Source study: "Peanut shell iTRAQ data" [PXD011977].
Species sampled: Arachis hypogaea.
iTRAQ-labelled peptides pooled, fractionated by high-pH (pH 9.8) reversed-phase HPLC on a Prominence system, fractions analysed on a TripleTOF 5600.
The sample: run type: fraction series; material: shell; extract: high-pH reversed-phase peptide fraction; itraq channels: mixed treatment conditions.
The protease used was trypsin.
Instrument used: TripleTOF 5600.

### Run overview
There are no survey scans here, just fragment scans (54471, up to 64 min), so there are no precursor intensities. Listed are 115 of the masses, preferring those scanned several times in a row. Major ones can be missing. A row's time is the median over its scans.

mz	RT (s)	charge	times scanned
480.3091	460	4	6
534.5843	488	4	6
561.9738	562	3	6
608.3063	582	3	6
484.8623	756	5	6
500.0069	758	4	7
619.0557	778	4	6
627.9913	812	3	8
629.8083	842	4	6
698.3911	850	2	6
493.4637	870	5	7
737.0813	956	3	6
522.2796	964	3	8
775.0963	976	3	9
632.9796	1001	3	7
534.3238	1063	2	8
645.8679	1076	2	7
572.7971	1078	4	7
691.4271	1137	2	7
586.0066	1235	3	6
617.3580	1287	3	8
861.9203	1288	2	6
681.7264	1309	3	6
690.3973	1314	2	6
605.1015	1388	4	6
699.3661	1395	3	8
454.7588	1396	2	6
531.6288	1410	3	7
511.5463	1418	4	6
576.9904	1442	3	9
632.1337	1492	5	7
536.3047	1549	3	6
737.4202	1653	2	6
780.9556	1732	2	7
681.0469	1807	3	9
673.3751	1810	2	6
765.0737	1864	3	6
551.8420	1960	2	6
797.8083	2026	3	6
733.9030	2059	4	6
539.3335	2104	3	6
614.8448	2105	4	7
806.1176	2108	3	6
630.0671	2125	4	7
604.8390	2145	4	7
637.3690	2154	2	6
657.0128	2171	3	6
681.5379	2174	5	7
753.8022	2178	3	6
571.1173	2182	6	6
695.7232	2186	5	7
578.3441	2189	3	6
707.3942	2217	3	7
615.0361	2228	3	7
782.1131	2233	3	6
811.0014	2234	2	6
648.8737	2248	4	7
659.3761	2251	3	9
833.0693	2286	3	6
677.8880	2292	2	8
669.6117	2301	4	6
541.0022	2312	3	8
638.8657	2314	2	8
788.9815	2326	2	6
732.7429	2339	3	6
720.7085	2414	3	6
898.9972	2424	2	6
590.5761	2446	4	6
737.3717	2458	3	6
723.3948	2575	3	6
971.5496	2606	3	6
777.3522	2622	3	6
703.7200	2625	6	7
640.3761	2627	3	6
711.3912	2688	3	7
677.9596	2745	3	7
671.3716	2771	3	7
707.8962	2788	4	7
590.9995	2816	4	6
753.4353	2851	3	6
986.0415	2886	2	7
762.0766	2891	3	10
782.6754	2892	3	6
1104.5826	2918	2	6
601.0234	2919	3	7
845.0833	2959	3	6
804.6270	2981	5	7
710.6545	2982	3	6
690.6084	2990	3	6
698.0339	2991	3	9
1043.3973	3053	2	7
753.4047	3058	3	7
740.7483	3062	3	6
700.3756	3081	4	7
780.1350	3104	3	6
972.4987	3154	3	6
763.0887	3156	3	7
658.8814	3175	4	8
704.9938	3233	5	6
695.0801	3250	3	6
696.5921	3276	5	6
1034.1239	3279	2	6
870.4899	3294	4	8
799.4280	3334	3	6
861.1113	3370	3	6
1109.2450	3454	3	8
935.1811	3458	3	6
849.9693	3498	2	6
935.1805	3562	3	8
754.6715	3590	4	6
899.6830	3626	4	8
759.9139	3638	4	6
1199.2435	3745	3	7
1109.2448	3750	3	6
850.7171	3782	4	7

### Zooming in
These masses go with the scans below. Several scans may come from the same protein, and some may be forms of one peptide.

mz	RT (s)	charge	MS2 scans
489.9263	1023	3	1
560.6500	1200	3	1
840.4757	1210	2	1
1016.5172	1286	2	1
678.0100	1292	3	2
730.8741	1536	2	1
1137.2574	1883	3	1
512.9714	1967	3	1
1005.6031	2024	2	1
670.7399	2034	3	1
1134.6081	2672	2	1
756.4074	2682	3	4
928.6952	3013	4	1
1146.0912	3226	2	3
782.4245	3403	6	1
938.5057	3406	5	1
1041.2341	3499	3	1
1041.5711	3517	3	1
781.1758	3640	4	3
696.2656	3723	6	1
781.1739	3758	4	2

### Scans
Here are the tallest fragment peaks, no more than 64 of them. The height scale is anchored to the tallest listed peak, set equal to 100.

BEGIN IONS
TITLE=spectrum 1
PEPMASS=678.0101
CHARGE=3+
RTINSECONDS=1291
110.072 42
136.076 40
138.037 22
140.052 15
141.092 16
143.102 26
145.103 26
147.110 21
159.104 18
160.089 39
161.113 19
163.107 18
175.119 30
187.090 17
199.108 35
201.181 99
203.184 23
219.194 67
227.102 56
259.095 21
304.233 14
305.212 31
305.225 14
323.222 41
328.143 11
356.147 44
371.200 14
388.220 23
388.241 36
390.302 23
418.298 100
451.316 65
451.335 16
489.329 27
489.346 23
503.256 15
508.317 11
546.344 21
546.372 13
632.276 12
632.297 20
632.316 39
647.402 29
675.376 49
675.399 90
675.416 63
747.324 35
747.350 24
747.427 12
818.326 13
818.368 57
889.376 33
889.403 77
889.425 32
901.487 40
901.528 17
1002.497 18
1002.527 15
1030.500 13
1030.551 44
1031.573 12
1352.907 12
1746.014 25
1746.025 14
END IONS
Rank 1: (itraq8)-LAGEPEEIAADEDNVR
How sure: 0.99
Protein: Clustered mitochondria protein homolog (Ahy_A08g040321, A0A445BZL8)
Peaks accounted for: y1 175.119, intact tag 305.212, int EPE 356.147, y3-NH3 371.200, a1 390.302, b1 418.298, b2 489.329, y4 503.256, y5 632.297, a4 647.402, b4 675.399, y6 747.324, y7 818.368, y8 889.403, b6 901.487, y9 1002.497, b7 1030.551

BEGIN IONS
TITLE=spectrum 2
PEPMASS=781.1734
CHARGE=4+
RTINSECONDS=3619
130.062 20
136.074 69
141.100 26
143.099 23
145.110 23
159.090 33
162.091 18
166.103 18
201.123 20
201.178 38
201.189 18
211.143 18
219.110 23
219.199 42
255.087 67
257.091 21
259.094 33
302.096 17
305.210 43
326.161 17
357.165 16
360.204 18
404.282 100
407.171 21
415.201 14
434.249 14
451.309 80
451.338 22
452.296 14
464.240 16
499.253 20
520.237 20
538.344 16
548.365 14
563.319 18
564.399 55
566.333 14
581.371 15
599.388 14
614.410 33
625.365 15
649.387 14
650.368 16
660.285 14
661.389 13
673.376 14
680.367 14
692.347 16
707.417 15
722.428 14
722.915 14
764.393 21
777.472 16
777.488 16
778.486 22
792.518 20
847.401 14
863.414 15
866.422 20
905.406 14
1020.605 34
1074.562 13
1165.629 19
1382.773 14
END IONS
Rank 1: (itraq8)-VPLYWGITADGYVAFADDADILK(itraq8)
How sure: 0.90
Protein: DUF3700 domain-containing protein (Ahy_A04g021262, A0A445DK59)
Peaks accounted for: imm Y 136.074, imm W 159.090, b1 404.282, int YWG 407.171, y2 564.399, b3 614.410, b4 777.488, y4 792.518, y10 1382.773

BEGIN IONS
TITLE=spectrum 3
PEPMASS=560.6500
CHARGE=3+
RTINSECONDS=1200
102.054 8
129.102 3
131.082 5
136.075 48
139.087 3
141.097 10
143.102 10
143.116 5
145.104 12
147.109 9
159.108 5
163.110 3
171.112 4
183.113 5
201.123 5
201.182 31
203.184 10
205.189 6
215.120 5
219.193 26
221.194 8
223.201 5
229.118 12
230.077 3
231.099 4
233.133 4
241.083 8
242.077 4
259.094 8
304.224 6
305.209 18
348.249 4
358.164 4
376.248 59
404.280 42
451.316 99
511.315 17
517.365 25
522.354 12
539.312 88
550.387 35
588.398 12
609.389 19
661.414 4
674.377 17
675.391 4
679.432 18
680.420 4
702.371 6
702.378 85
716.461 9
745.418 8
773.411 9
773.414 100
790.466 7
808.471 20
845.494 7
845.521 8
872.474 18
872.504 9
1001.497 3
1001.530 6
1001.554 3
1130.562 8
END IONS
Rank 1: (itraq8)-AYYAVEEVK(itraq8)
How sure: 0.99
Protein: MPN domain-containing protein (Ahy_A07g031978, A0A445C5K9)
Peaks accounted for: imm E 102.054, imm Y 136.075, int AV-CO 143.116, int AV 171.112, int VE-CO 201.123, int VE 229.118, int EE-CO 231.099, int EE-H2O 241.083, int EE 259.094, a1 348.249, int VEE 358.164, b1 376.248, y1 451.316, a2 511.315, b2 539.312, y2 550.387, y3-H2O 661.414, a3 674.377, y3 679.432, b3 702.378, a4 745.418, b4 773.414, y4-H2O 790.466, y4 808.471, b5 872.474, b6 1001.530, b7 1130.562

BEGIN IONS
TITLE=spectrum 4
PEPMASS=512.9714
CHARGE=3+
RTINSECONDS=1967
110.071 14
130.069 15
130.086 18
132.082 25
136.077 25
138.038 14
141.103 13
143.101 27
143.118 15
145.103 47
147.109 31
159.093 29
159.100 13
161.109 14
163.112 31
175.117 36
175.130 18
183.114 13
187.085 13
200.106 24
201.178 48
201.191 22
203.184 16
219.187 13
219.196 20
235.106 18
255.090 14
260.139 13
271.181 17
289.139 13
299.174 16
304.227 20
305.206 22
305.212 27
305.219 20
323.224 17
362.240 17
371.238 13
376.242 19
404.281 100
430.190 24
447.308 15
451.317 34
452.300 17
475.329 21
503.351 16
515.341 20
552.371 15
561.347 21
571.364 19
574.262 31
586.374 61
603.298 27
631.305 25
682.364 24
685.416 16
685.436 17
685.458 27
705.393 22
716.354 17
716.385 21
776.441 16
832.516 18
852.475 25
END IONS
Rank 1: no reliable match

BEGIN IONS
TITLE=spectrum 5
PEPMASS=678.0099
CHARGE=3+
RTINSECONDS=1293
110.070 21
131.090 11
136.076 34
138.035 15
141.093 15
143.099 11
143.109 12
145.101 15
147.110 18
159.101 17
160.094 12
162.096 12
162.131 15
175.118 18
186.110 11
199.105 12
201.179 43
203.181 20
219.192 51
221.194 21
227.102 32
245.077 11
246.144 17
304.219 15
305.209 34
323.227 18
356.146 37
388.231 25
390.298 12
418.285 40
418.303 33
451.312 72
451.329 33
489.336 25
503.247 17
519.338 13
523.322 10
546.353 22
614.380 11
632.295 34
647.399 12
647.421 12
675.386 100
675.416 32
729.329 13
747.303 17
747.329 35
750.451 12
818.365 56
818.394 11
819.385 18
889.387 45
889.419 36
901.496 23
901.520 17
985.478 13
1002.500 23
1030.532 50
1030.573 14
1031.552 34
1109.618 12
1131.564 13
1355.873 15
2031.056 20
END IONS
Same precursor as scan 1 and at about the same time. The peaks in common include scan 1's b6, b7, y1, y5, y6, y7, y8 and y9.
Rank 1: (itraq8)-LAGEPEEIAADEDNVR
How sure: 0.99
Protein: Clustered mitochondria protein homolog (Ahy_A08g040321, A0A445BZL8)
Peaks accounted for: y1 175.118, int EPE 356.146, y3 388.231, a1 390.298, b1 418.303, b2 489.336, b3 546.353, y5 632.295, b4 675.386, y6-H2O 729.329, y6 747.329, y7 818.365, y8 889.387, b6 901.496, y9 1002.500, b7 1030.532

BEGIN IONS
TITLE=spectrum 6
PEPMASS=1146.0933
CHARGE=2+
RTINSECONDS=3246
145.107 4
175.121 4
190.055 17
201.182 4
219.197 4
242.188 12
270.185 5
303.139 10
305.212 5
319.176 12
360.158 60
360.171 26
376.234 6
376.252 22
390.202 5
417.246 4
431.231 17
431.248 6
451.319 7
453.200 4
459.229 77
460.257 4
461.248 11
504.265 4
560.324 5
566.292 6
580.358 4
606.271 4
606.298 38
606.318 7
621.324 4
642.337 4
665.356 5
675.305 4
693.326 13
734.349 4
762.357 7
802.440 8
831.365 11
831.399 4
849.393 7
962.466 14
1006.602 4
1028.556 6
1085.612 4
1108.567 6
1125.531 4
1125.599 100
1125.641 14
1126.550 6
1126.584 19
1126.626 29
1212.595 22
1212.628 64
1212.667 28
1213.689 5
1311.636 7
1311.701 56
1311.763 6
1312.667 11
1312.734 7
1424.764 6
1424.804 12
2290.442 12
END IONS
Rank 1: (ac)-M(ox)LGVFSSSIVSPPEELVAAGSR
How sure: 0.99
Protein: DUF3700 domain-containing protein (Ahy_A04g021262, A0A445DK59)
Peaks accounted for: y1 175.121, b1 190.055, int LGV 270.185, b2 303.139, y3 319.176, b3 360.158, y4 390.202, a4 431.231, int PPEE 453.200, b4 459.229, y5 461.248, y6 560.324, b5 606.298, int PPEELV 665.356, b6-H2O 675.305, b6 693.326, b7-H2O 762.357, y8 802.440, b8-H2O 849.393, b9-H2O 962.466, y10 1028.556, y11-NH3 1108.567, y11 1125.599, y12 1212.628, y13 1311.701, y14 1424.764

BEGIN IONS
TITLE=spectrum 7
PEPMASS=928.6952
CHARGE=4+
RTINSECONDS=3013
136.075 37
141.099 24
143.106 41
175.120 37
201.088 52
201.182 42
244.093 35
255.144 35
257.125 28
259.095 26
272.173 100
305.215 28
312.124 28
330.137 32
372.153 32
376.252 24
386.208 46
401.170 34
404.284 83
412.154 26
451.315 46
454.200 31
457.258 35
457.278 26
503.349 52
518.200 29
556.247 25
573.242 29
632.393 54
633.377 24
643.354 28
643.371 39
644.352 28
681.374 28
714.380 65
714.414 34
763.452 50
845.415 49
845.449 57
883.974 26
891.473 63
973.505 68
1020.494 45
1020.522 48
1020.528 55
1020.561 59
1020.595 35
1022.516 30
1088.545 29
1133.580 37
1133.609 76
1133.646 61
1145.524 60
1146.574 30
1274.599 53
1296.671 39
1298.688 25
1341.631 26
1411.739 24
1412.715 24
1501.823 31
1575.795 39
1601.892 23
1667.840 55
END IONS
Rank 1: (itraq8)-VVEMQEIYDQQVAEEAAEAEGDGAMASVANPR
How sure: 0.99
Protein: KIB1-4 beta-propeller domain-containing protein (Ahy_A05g021764, A0A445CYL2)
Peaks accounted for: imm Y 136.075, y1 175.120, int DGA 244.093, y2-NH3 255.144, y2 272.173, intact tag 305.215, int DQQ 372.153, y3 386.208, int AEEA 401.170, b1 404.284, y4 457.258, b2 503.349, b3 632.393, y6 643.354, y7 714.380, y8 845.415, y10 973.505, b6 1020.528, b7 1133.609, y12 1145.524, y13 1274.599, b8 1296.671, b11 1667.840

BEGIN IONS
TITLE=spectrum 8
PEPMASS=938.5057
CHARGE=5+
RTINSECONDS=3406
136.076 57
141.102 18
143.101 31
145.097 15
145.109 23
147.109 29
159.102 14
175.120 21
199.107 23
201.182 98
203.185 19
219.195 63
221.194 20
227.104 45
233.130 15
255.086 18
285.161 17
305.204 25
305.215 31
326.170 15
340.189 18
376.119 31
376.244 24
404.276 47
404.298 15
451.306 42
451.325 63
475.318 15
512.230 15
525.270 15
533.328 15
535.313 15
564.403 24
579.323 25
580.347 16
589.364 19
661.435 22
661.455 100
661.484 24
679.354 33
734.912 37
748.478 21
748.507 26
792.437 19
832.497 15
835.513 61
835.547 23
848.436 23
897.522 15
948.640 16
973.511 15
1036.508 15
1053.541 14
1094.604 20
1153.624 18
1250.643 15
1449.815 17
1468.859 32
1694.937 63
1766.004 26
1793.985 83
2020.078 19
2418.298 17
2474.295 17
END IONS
Rank 1: (itraq8)-VANSGDTSK(itraq8)PEVPELDGLGYMEDVSGSLGNLLSSPLK(itraq8)
How sure: 0.90
Protein: Clustered mitochondria protein homolog (Ahy_A08g040321, A0A445BZL8)
Peaks accounted for: imm Y 136.076, int PEV 326.170, int PEL 340.189, int MED 376.119, b1 404.276, y1 451.325, b2 475.318, y2 564.403, b3 589.364, y3 661.455, b9++ 734.912, y4 748.478, y5 835.513, b6 848.436, b8 1036.508, b11 1694.937, b12 1793.985, b14 2020.078, b18 2418.298

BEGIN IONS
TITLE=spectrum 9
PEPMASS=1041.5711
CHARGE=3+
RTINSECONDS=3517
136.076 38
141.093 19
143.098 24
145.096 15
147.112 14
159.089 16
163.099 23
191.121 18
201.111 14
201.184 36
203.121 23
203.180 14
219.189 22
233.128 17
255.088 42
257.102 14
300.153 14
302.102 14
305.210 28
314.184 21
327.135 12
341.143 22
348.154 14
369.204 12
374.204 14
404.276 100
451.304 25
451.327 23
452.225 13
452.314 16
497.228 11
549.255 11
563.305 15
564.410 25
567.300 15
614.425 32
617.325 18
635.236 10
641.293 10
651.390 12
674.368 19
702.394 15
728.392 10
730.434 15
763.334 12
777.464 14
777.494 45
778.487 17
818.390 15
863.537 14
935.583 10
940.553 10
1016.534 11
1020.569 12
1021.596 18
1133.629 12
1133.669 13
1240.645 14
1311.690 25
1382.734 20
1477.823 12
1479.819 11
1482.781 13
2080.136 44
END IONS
Rank 1: (itraq8)-VPLYWGITADGYVAFADDADILK(itraq8) selected as M+1
How sure: 0.99
Protein: DUF3700 domain-containing protein (Ahy_A04g021262, A0A445DK59)
Peaks accounted for: imm Y 136.076, imm W 159.089, b1 404.276, y1 451.327, y2 564.410, b3 614.425, b4 777.494, y5 863.537, b6 1020.569, b7 1133.669, y9 1311.690, y10 1382.734, b11 1477.823

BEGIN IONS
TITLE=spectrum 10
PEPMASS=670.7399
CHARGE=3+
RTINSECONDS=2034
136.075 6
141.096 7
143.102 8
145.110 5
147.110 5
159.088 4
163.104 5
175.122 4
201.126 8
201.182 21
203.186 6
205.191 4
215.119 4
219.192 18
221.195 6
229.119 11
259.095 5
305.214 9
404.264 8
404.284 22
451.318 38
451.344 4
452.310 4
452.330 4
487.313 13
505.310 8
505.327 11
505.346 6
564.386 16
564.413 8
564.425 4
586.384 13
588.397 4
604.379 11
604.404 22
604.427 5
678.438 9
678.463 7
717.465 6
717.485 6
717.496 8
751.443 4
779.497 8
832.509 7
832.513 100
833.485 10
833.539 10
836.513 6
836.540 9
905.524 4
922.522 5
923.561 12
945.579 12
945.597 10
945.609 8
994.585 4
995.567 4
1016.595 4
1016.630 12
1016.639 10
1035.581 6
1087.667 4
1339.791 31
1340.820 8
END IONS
Rank 1: (itraq8)-VTVLDLAASGTNLK(itraq8)
How sure: 0.99
Protein: (S)-hydroxynitrile lyase (Ahy_B01g052614, A0A445AQ25)
Peaks accounted for: intact tag 305.214, b1 404.284, y1 451.318, b2-H2O 487.313, b2 505.327, y2 564.413, b3-H2O 586.384, b3 604.404, y3 678.438, b4 717.485, y4 779.497, b5 832.509, y5 836.513, y6-H2O 905.524, y6 923.561, b6 945.597, y7 994.585, b7 1016.630, b8 1087.667

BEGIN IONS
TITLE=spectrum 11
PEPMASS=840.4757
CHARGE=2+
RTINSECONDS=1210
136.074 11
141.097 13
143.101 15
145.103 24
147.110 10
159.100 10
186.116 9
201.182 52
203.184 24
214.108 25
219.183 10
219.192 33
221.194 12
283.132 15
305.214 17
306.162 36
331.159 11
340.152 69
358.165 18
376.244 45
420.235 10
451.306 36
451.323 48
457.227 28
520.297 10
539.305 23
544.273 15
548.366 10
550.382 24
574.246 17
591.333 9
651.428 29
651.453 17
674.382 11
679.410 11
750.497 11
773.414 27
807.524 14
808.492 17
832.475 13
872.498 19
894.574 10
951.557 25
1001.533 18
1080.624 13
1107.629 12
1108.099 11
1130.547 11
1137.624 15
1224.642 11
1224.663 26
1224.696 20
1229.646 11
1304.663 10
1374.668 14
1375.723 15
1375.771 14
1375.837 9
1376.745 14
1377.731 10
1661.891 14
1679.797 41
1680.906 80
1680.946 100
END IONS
The same neutral mass as scan 3, at another charge and at about the same time. Recurring here: that scan's b1, b2, b4, b6, b7, y1 and y2.
Rank 1: (itraq8)-AYYAVEEVK(itraq8)
How sure: 0.99
Protein: MPN domain-containing protein (Ahy_A07g031978, A0A445C5K9)
Peaks accounted for: imm Y 136.074, intact tag 305.214, b1 376.244, y1 451.323, b2 539.305, y2 550.382, a3 674.382, b4 773.414, b5 872.498, b6 1001.533, b7 1130.547, b8 1229.646

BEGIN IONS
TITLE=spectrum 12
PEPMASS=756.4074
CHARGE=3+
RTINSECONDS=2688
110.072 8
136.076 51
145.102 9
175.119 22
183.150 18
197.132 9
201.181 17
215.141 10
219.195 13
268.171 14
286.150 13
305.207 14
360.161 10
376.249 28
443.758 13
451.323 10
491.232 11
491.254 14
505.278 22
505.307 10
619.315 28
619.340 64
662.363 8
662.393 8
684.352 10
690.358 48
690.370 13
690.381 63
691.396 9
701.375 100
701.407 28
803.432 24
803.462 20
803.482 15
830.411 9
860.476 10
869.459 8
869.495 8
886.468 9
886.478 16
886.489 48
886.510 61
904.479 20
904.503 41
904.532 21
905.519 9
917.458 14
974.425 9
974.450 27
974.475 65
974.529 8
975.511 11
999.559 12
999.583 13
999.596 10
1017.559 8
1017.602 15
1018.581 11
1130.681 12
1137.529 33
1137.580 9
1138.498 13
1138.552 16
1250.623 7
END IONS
Rank 1: (itraq8)-AENALTLLYGSEPIGMQR
How sure: 0.99
Protein: Clustered mitochondria protein homolog (Ahy_A08g040321, A0A445BZL8)
Peaks accounted for: imm Y 136.076, y1 175.119, int LT 215.141, y2-NH3 286.150, b1 376.249, y4 491.232, b3 619.340, y6-NH3 684.352, b4 690.370, y6 701.375, b5 803.462, y7 830.411, b6-H2O 886.489, b6 904.503, y8 917.458, y9 974.475, b7-H2O 999.583, b7 1017.602, b8 1130.681, y10 1137.529, y11 1250.623

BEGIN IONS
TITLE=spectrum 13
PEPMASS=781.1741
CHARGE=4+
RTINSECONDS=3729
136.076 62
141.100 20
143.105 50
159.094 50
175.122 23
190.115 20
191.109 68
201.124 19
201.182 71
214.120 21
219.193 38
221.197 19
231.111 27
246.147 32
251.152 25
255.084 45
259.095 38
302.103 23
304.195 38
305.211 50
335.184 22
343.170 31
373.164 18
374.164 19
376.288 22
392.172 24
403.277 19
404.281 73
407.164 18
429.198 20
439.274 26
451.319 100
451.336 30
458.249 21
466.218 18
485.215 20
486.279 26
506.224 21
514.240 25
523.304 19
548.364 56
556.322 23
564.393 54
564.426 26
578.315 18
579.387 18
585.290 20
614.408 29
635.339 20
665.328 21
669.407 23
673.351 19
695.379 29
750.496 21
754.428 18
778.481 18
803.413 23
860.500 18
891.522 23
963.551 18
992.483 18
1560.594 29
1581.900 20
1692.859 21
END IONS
The same precursor as scan 2, but 2 min later. Shared peaks include that scan's b1, b3 and y2.
Rank 1: (itraq8)-VPLYWGITADGYVAFADDADILK(itraq8)
How sure: 0.60
Protein: DUF3700 domain-containing protein (Ahy_A04g021262, A0A445DK59), if the peptide is right
Peaks accounted for: imm Y 136.076, imm W 159.094, intact tag 305.211, a1 376.288, b1 404.281, int YWG 407.164, y1 451.319, y2 564.393, b3 614.408, b5 963.551

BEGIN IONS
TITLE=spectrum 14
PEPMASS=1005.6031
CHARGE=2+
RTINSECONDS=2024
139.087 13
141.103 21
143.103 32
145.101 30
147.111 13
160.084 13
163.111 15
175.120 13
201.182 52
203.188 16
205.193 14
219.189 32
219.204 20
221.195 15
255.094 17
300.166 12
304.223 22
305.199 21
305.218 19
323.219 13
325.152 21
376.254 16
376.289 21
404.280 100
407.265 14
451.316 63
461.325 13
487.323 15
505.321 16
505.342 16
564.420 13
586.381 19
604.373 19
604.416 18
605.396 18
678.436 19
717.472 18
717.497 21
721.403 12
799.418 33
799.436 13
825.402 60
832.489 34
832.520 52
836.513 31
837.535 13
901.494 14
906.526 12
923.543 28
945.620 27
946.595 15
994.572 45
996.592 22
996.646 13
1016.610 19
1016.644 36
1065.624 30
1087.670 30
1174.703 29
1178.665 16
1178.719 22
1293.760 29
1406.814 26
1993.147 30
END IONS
Same neutral mass as scan 10, in a different charge state and at about the same time. The peaks in common include that scan's b5, b7, b8, y1, y3, y5, y6 and y7.
Rank 1: (itraq8)-VTVLDLAASGTNLK(itraq8)
How sure: 0.99
Protein: (S)-hydroxynitrile lyase (Ahy_B01g052614, A0A445AQ25)
Peaks accounted for: a1 376.289, b1 404.280, y1 451.316, b2-H2O 487.323, b2 505.321, b3-H2O 586.381, y3 678.436, b4 717.472, b5 832.520, y5 836.513, y6-NH3 906.526, y6 923.543, y7 994.572, prec-H2O++ 996.592, b7 1016.644, y8 1065.624, b8 1087.670, b9 1174.703, y9 1178.719, y11 1406.814

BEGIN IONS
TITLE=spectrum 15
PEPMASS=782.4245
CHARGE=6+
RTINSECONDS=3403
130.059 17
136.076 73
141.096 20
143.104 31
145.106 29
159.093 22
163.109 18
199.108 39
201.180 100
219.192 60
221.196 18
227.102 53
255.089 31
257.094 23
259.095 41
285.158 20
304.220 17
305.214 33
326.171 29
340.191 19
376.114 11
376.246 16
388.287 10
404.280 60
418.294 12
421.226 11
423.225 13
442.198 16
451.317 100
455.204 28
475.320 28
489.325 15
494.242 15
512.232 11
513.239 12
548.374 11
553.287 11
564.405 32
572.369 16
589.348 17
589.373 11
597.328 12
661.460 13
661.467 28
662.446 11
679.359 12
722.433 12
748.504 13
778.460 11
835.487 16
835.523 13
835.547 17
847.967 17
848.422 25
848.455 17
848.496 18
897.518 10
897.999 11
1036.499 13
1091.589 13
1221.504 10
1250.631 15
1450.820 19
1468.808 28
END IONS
Rank 1: (itraq8)-VANSGDTSK(itraq8)PEVPELDGLGYMEDVSGSLGNLLSSPLK(itraq8) selected as M+1
How sure: 0.80
Alternative assignments: (itraq8)-VANSGDTSK(itraq8)PEVPELDGLGYMEDVSGSLGN(deam)LLSSPLK(itraq8) (0.10)
A deamidated peptide is hard to tell from a heavier isotope of the unmodified one.
Protein: Clustered mitochondria protein homolog (Ahy_A08g040321, A0A445BZL8)
Peaks accounted for, taking the likeliest candidate: imm Y 136.076, int LGN 285.158, intact tag 305.214, int PEV 326.171, b1 404.280, int PEVP 423.225, y1 451.317, b2 475.320, y2 564.405, y3 661.460, y5 835.523, b11++ 847.967, b6 848.455, b9-H2O 1450.820, b9 1468.808

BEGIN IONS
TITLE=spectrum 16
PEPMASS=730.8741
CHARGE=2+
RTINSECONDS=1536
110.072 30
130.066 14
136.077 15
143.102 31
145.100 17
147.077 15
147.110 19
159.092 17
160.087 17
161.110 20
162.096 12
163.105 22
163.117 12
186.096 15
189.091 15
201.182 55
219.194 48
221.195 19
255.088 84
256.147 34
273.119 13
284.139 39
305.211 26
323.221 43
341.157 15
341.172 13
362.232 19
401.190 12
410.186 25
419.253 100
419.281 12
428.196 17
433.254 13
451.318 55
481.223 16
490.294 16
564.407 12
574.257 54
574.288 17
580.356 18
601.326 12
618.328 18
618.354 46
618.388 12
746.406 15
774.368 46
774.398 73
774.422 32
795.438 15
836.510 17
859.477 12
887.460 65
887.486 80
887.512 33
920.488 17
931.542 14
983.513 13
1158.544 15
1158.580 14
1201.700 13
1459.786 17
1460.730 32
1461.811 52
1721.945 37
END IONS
Rank 1: none found

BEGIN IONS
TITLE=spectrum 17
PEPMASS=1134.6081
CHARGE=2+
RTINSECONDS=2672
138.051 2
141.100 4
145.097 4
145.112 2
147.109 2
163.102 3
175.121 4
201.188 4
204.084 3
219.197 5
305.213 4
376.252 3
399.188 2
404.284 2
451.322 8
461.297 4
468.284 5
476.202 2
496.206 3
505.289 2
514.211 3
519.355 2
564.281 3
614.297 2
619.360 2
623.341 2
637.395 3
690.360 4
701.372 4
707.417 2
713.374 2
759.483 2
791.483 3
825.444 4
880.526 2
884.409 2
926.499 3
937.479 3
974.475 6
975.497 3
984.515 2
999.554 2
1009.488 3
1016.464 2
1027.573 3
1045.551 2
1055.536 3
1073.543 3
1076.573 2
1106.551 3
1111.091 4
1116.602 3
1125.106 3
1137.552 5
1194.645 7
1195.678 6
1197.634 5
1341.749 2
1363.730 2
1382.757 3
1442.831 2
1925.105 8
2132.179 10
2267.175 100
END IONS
Rank 1: (itraq8)-AENALTLLYGSEPIGMQR selected as M+1
How sure: 0.75
Protein: Clustered mitochondria protein homolog (Ahy_A08g040321, A0A445BZL8), if the peptide is right
Peaks accounted for: y1 175.121, intact tag 305.213, b1 376.252, b2 505.289, b4 690.360, y6 701.372, y17-H2O++ 937.479, y9 974.475, prec-H2O++ 1125.106, y10 1137.552, y12 1363.730

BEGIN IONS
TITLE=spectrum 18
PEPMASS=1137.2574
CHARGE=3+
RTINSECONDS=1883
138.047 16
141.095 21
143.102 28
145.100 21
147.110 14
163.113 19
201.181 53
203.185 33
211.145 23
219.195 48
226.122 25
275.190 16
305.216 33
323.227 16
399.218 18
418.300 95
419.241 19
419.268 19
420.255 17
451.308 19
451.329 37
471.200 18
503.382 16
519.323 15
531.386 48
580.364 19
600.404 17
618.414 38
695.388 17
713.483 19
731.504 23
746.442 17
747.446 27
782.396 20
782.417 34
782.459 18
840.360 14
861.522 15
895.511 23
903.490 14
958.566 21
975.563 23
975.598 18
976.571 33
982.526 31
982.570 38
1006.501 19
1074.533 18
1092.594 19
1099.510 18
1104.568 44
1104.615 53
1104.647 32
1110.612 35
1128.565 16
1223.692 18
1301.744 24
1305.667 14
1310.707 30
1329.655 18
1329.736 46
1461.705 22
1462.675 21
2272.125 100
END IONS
Rank 1: (itraq8)-LISIEDEPQPQSNTDQSLQSLSDEK(itraq8)
How sure: 0.99
Protein: Transglutaminase-like domain-containing protein (Ahy_A06g027504, A0A445CNW0)
Peaks accounted for: intact tag 305.216, b1 418.300, y1 451.329, a2 503.382, b2 531.386, y2 580.364, b3-H2O 600.404, b3 618.414, y3 695.388, b4-H2O 713.483, b4 731.504, y4 782.417, y5 895.511, b6 975.563, y6 982.526, y7-H2O 1092.594, b7 1104.615, y7 1110.612, y8 1223.692, y9 1310.707, b9 1329.736

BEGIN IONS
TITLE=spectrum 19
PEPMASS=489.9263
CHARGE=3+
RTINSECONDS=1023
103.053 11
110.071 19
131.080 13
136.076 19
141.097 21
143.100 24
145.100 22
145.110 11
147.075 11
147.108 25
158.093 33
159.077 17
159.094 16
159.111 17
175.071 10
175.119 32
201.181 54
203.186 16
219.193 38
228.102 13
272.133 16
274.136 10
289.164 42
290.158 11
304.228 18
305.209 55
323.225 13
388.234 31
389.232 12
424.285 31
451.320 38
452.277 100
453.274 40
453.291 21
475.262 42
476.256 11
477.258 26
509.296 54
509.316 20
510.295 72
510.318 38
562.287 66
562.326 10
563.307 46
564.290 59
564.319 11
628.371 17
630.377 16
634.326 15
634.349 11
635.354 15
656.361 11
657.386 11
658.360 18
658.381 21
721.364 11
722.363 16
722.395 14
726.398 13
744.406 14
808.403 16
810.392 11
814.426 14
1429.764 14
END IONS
Rank 1: no reliable match

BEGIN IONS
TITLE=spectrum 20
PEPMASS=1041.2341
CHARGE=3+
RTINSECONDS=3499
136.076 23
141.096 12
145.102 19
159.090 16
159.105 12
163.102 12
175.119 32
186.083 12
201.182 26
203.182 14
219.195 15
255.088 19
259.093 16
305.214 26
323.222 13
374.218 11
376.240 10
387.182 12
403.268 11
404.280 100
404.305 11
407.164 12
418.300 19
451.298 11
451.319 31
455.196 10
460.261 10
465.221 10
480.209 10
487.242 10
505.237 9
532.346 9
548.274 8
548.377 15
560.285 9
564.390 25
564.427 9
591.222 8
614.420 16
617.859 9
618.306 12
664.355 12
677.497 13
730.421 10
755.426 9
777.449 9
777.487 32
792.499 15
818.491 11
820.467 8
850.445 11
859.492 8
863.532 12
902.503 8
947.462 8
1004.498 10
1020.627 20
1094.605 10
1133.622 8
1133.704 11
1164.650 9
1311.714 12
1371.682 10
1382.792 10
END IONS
The same neutral mass as scan 2, at another charge, but 2 min earlier. Recurring here: that scan's b1, b3, b4 and y4.
Rank 1: (itraq8)-VPLYWGITADGYVAFADDADILK(itraq8)
How sure: 0.90
Protein: DUF3700 domain-containing protein (Ahy_A04g021262, A0A445DK59)
Peaks accounted for: imm Y 136.076, imm W 159.090, intact tag 305.214, b1 404.280, y1 451.319, int PLYW 560.285, b3 614.420, y3 677.497, b4 777.487, y4 792.499, y8 1164.650, y9 1311.714

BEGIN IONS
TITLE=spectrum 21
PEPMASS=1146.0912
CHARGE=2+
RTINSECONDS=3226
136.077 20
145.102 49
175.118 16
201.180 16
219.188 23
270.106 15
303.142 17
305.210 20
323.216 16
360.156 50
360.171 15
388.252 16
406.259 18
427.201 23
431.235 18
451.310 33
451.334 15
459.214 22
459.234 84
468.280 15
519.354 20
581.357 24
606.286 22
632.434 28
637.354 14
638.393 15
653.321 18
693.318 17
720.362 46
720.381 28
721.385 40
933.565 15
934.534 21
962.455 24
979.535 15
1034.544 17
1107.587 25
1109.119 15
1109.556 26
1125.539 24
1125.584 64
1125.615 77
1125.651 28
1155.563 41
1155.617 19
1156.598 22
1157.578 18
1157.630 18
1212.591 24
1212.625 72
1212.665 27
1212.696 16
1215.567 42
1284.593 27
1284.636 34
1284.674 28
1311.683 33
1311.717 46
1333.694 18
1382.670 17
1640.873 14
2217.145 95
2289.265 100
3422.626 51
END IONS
The same precursor as scan 6 and at about the same time. Recurring here: scan 6's b3, b4, b5, b6, y1, y11, y12 and y13.
Rank 1: (ac)-M(ox)LGVFSSSIVSPPEELVAAGSR
How sure: 0.90
Protein: DUF3700 domain-containing protein (Ahy_A04g021262, A0A445DK59)
Peaks accounted for: y1 175.118, b2 303.142, b3 360.156, b4 459.234, b5 606.286, b6 693.318, b9-H2O 962.455, y11-H2O 1107.587, y11 1125.584, y12 1212.625, y13 1311.683

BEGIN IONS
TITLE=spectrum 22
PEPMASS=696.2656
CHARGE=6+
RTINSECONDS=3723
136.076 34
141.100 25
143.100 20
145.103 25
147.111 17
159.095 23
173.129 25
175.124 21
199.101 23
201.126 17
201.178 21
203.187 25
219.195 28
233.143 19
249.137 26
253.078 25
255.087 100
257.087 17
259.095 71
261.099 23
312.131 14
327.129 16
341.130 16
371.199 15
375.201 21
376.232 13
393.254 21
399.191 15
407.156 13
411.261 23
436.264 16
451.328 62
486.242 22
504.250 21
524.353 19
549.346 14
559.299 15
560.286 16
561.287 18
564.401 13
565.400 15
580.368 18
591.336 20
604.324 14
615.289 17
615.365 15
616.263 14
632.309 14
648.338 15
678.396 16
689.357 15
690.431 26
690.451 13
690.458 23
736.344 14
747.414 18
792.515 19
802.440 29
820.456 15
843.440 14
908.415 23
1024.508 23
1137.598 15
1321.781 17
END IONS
Rank 1: not identified

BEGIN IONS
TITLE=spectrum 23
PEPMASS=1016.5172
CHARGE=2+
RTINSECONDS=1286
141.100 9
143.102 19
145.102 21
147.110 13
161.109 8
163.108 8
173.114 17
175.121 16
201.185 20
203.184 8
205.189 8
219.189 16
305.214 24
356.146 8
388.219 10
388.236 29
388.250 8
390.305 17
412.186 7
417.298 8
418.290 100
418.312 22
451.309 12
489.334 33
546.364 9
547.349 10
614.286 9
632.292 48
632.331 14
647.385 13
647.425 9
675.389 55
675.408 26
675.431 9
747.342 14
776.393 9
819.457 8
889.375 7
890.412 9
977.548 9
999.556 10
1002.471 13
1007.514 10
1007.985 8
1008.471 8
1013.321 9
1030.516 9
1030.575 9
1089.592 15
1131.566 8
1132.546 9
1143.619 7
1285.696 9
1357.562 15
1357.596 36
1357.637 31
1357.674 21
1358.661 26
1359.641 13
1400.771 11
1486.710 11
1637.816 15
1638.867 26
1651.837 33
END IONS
Same neutral mass as scan 1, at another charge and at about the same time. Recurring here: scan 1's b1, b2, b4, y1, y5 and y6.
Rank 1: (itraq8)-LAGEPEEIAADEDNVR
How sure: 0.99
Protein: Clustered mitochondria protein homolog (Ahy_A08g040321, A0A445BZL8)
Peaks accounted for: y1 175.121, intact tag 305.214, int EPE 356.146, y3 388.236, a1 390.305, b1 418.290, b2 489.334, b3 546.364, y5-H2O 614.286, y5 632.292, b4 675.389, y6 747.342, y9 1002.471, prec-H2O++ 1007.514, prec-NH3++ 1007.985, b7 1030.516, b8 1143.619, b10 1285.696, y12 1357.637

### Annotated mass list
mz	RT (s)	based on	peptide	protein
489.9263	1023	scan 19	unlabelled	-
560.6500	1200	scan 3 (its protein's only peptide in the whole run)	(itraq8)-AYYAVEEVK(itraq8)	MPN domain-containing protein (A0A445C5K9) (rests on one peptide)
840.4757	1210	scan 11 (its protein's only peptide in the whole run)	(itraq8)-AYYAVEEVK(itraq8)	MPN domain-containing protein (A0A445C5K9) (rests on one peptide)
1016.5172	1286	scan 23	(itraq8)-LAGEPEEIAADEDNVR	Clustered mitochondria protein homolog (A0A445BZL8)
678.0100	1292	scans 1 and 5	(itraq8)-LAGEPEEIAADEDNVR	Clustered mitochondria protein homolog (A0A445BZL8)
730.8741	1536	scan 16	unlabelled	-
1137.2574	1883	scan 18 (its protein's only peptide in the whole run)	(itraq8)-LISIEDEPQPQSNTDQSLQSLSDEK(itraq8)	Transglutaminase-like domain-containing protein (A0A445CNW0) (rests on one peptide)
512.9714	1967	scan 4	unlabelled	-
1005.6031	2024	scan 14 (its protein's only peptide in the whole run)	(itraq8)-VTVLDLAASGTNLK(itraq8)	(S)-hydroxynitrile lyase (A0A445AQ25) (rests on one peptide)
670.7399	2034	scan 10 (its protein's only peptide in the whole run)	(itraq8)-VTVLDLAASGTNLK(itraq8)	(S)-hydroxynitrile lyase (A0A445AQ25) (rests on one peptide)
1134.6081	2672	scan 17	(itraq8)-AENALTLLYGSEPIGMQR selected as M+1 (uncertain)	Clustered mitochondria protein homolog (A0A445BZL8), if the peptide is right
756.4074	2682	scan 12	(itraq8)-AENALTLLYGSEPIGMQR	Clustered mitochondria protein homolog (A0A445BZL8)
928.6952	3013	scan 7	(itraq8)-VVEMQEIYDQQVAEEAAEAEGDGAMASVANPR	KIB1-4 beta-propeller domain-containing protein (A0A445CYL2)
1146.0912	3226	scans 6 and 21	(ac)-M(ox)LGVFSSSIVSPPEELVAAGSR	DUF3700 domain-containing protein (A0A445DK59)
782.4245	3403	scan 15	(itraq8)-VANSGDTSK(itraq8)PEVPELDGLGYMEDVSGSLGNLLSSPLK(itraq8) selected as M+1 (uncertain)	Clustered mitochondria protein homolog (A0A445BZL8)
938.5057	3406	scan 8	(itraq8)-VANSGDTSK(itraq8)PEVPELDGLGYMEDVSGSLGNLLSSPLK(itraq8)	Clustered mitochondria protein homolog (A0A445BZL8)
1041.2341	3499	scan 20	(itraq8)-VPLYWGITADGYVAFADDADILK(itraq8)	DUF3700 domain-containing protein (A0A445DK59)
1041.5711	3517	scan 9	(itraq8)-VPLYWGITADGYVAFADDADILK(itraq8) selected as M+1	DUF3700 domain-containing protein (A0A445DK59)
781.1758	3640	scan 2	(itraq8)-VPLYWGITADGYVAFADDADILK(itraq8)	DUF3700 domain-containing protein (A0A445DK59)
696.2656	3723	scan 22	unlabelled	-
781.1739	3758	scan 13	(itraq8)-VPLYWGITADGYVAFADDADILK(itraq8) (uncertain)	DUF3700 domain-containing protein (A0A445DK59), if the peptide is right

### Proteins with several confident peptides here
- Scans 1, 5, 8, 12, 15 and 23: 3 peptides of Clustered mitochondria protein homolog (Ahy_A08g040321, A0A445BZL8). These scans cover residues 206-242, 370-387 and 769-784 of its 1419 residues. Scan 17 may belong here too.
- Scans 2, 6, 9, 20 and 21: 2 peptides of DUF3700 domain-containing protein (Ahy_A04g021262, A0A445DK59). These scans cover residues 1-22 and 154-176 of its 236 residues. Scan 13 may belong here too.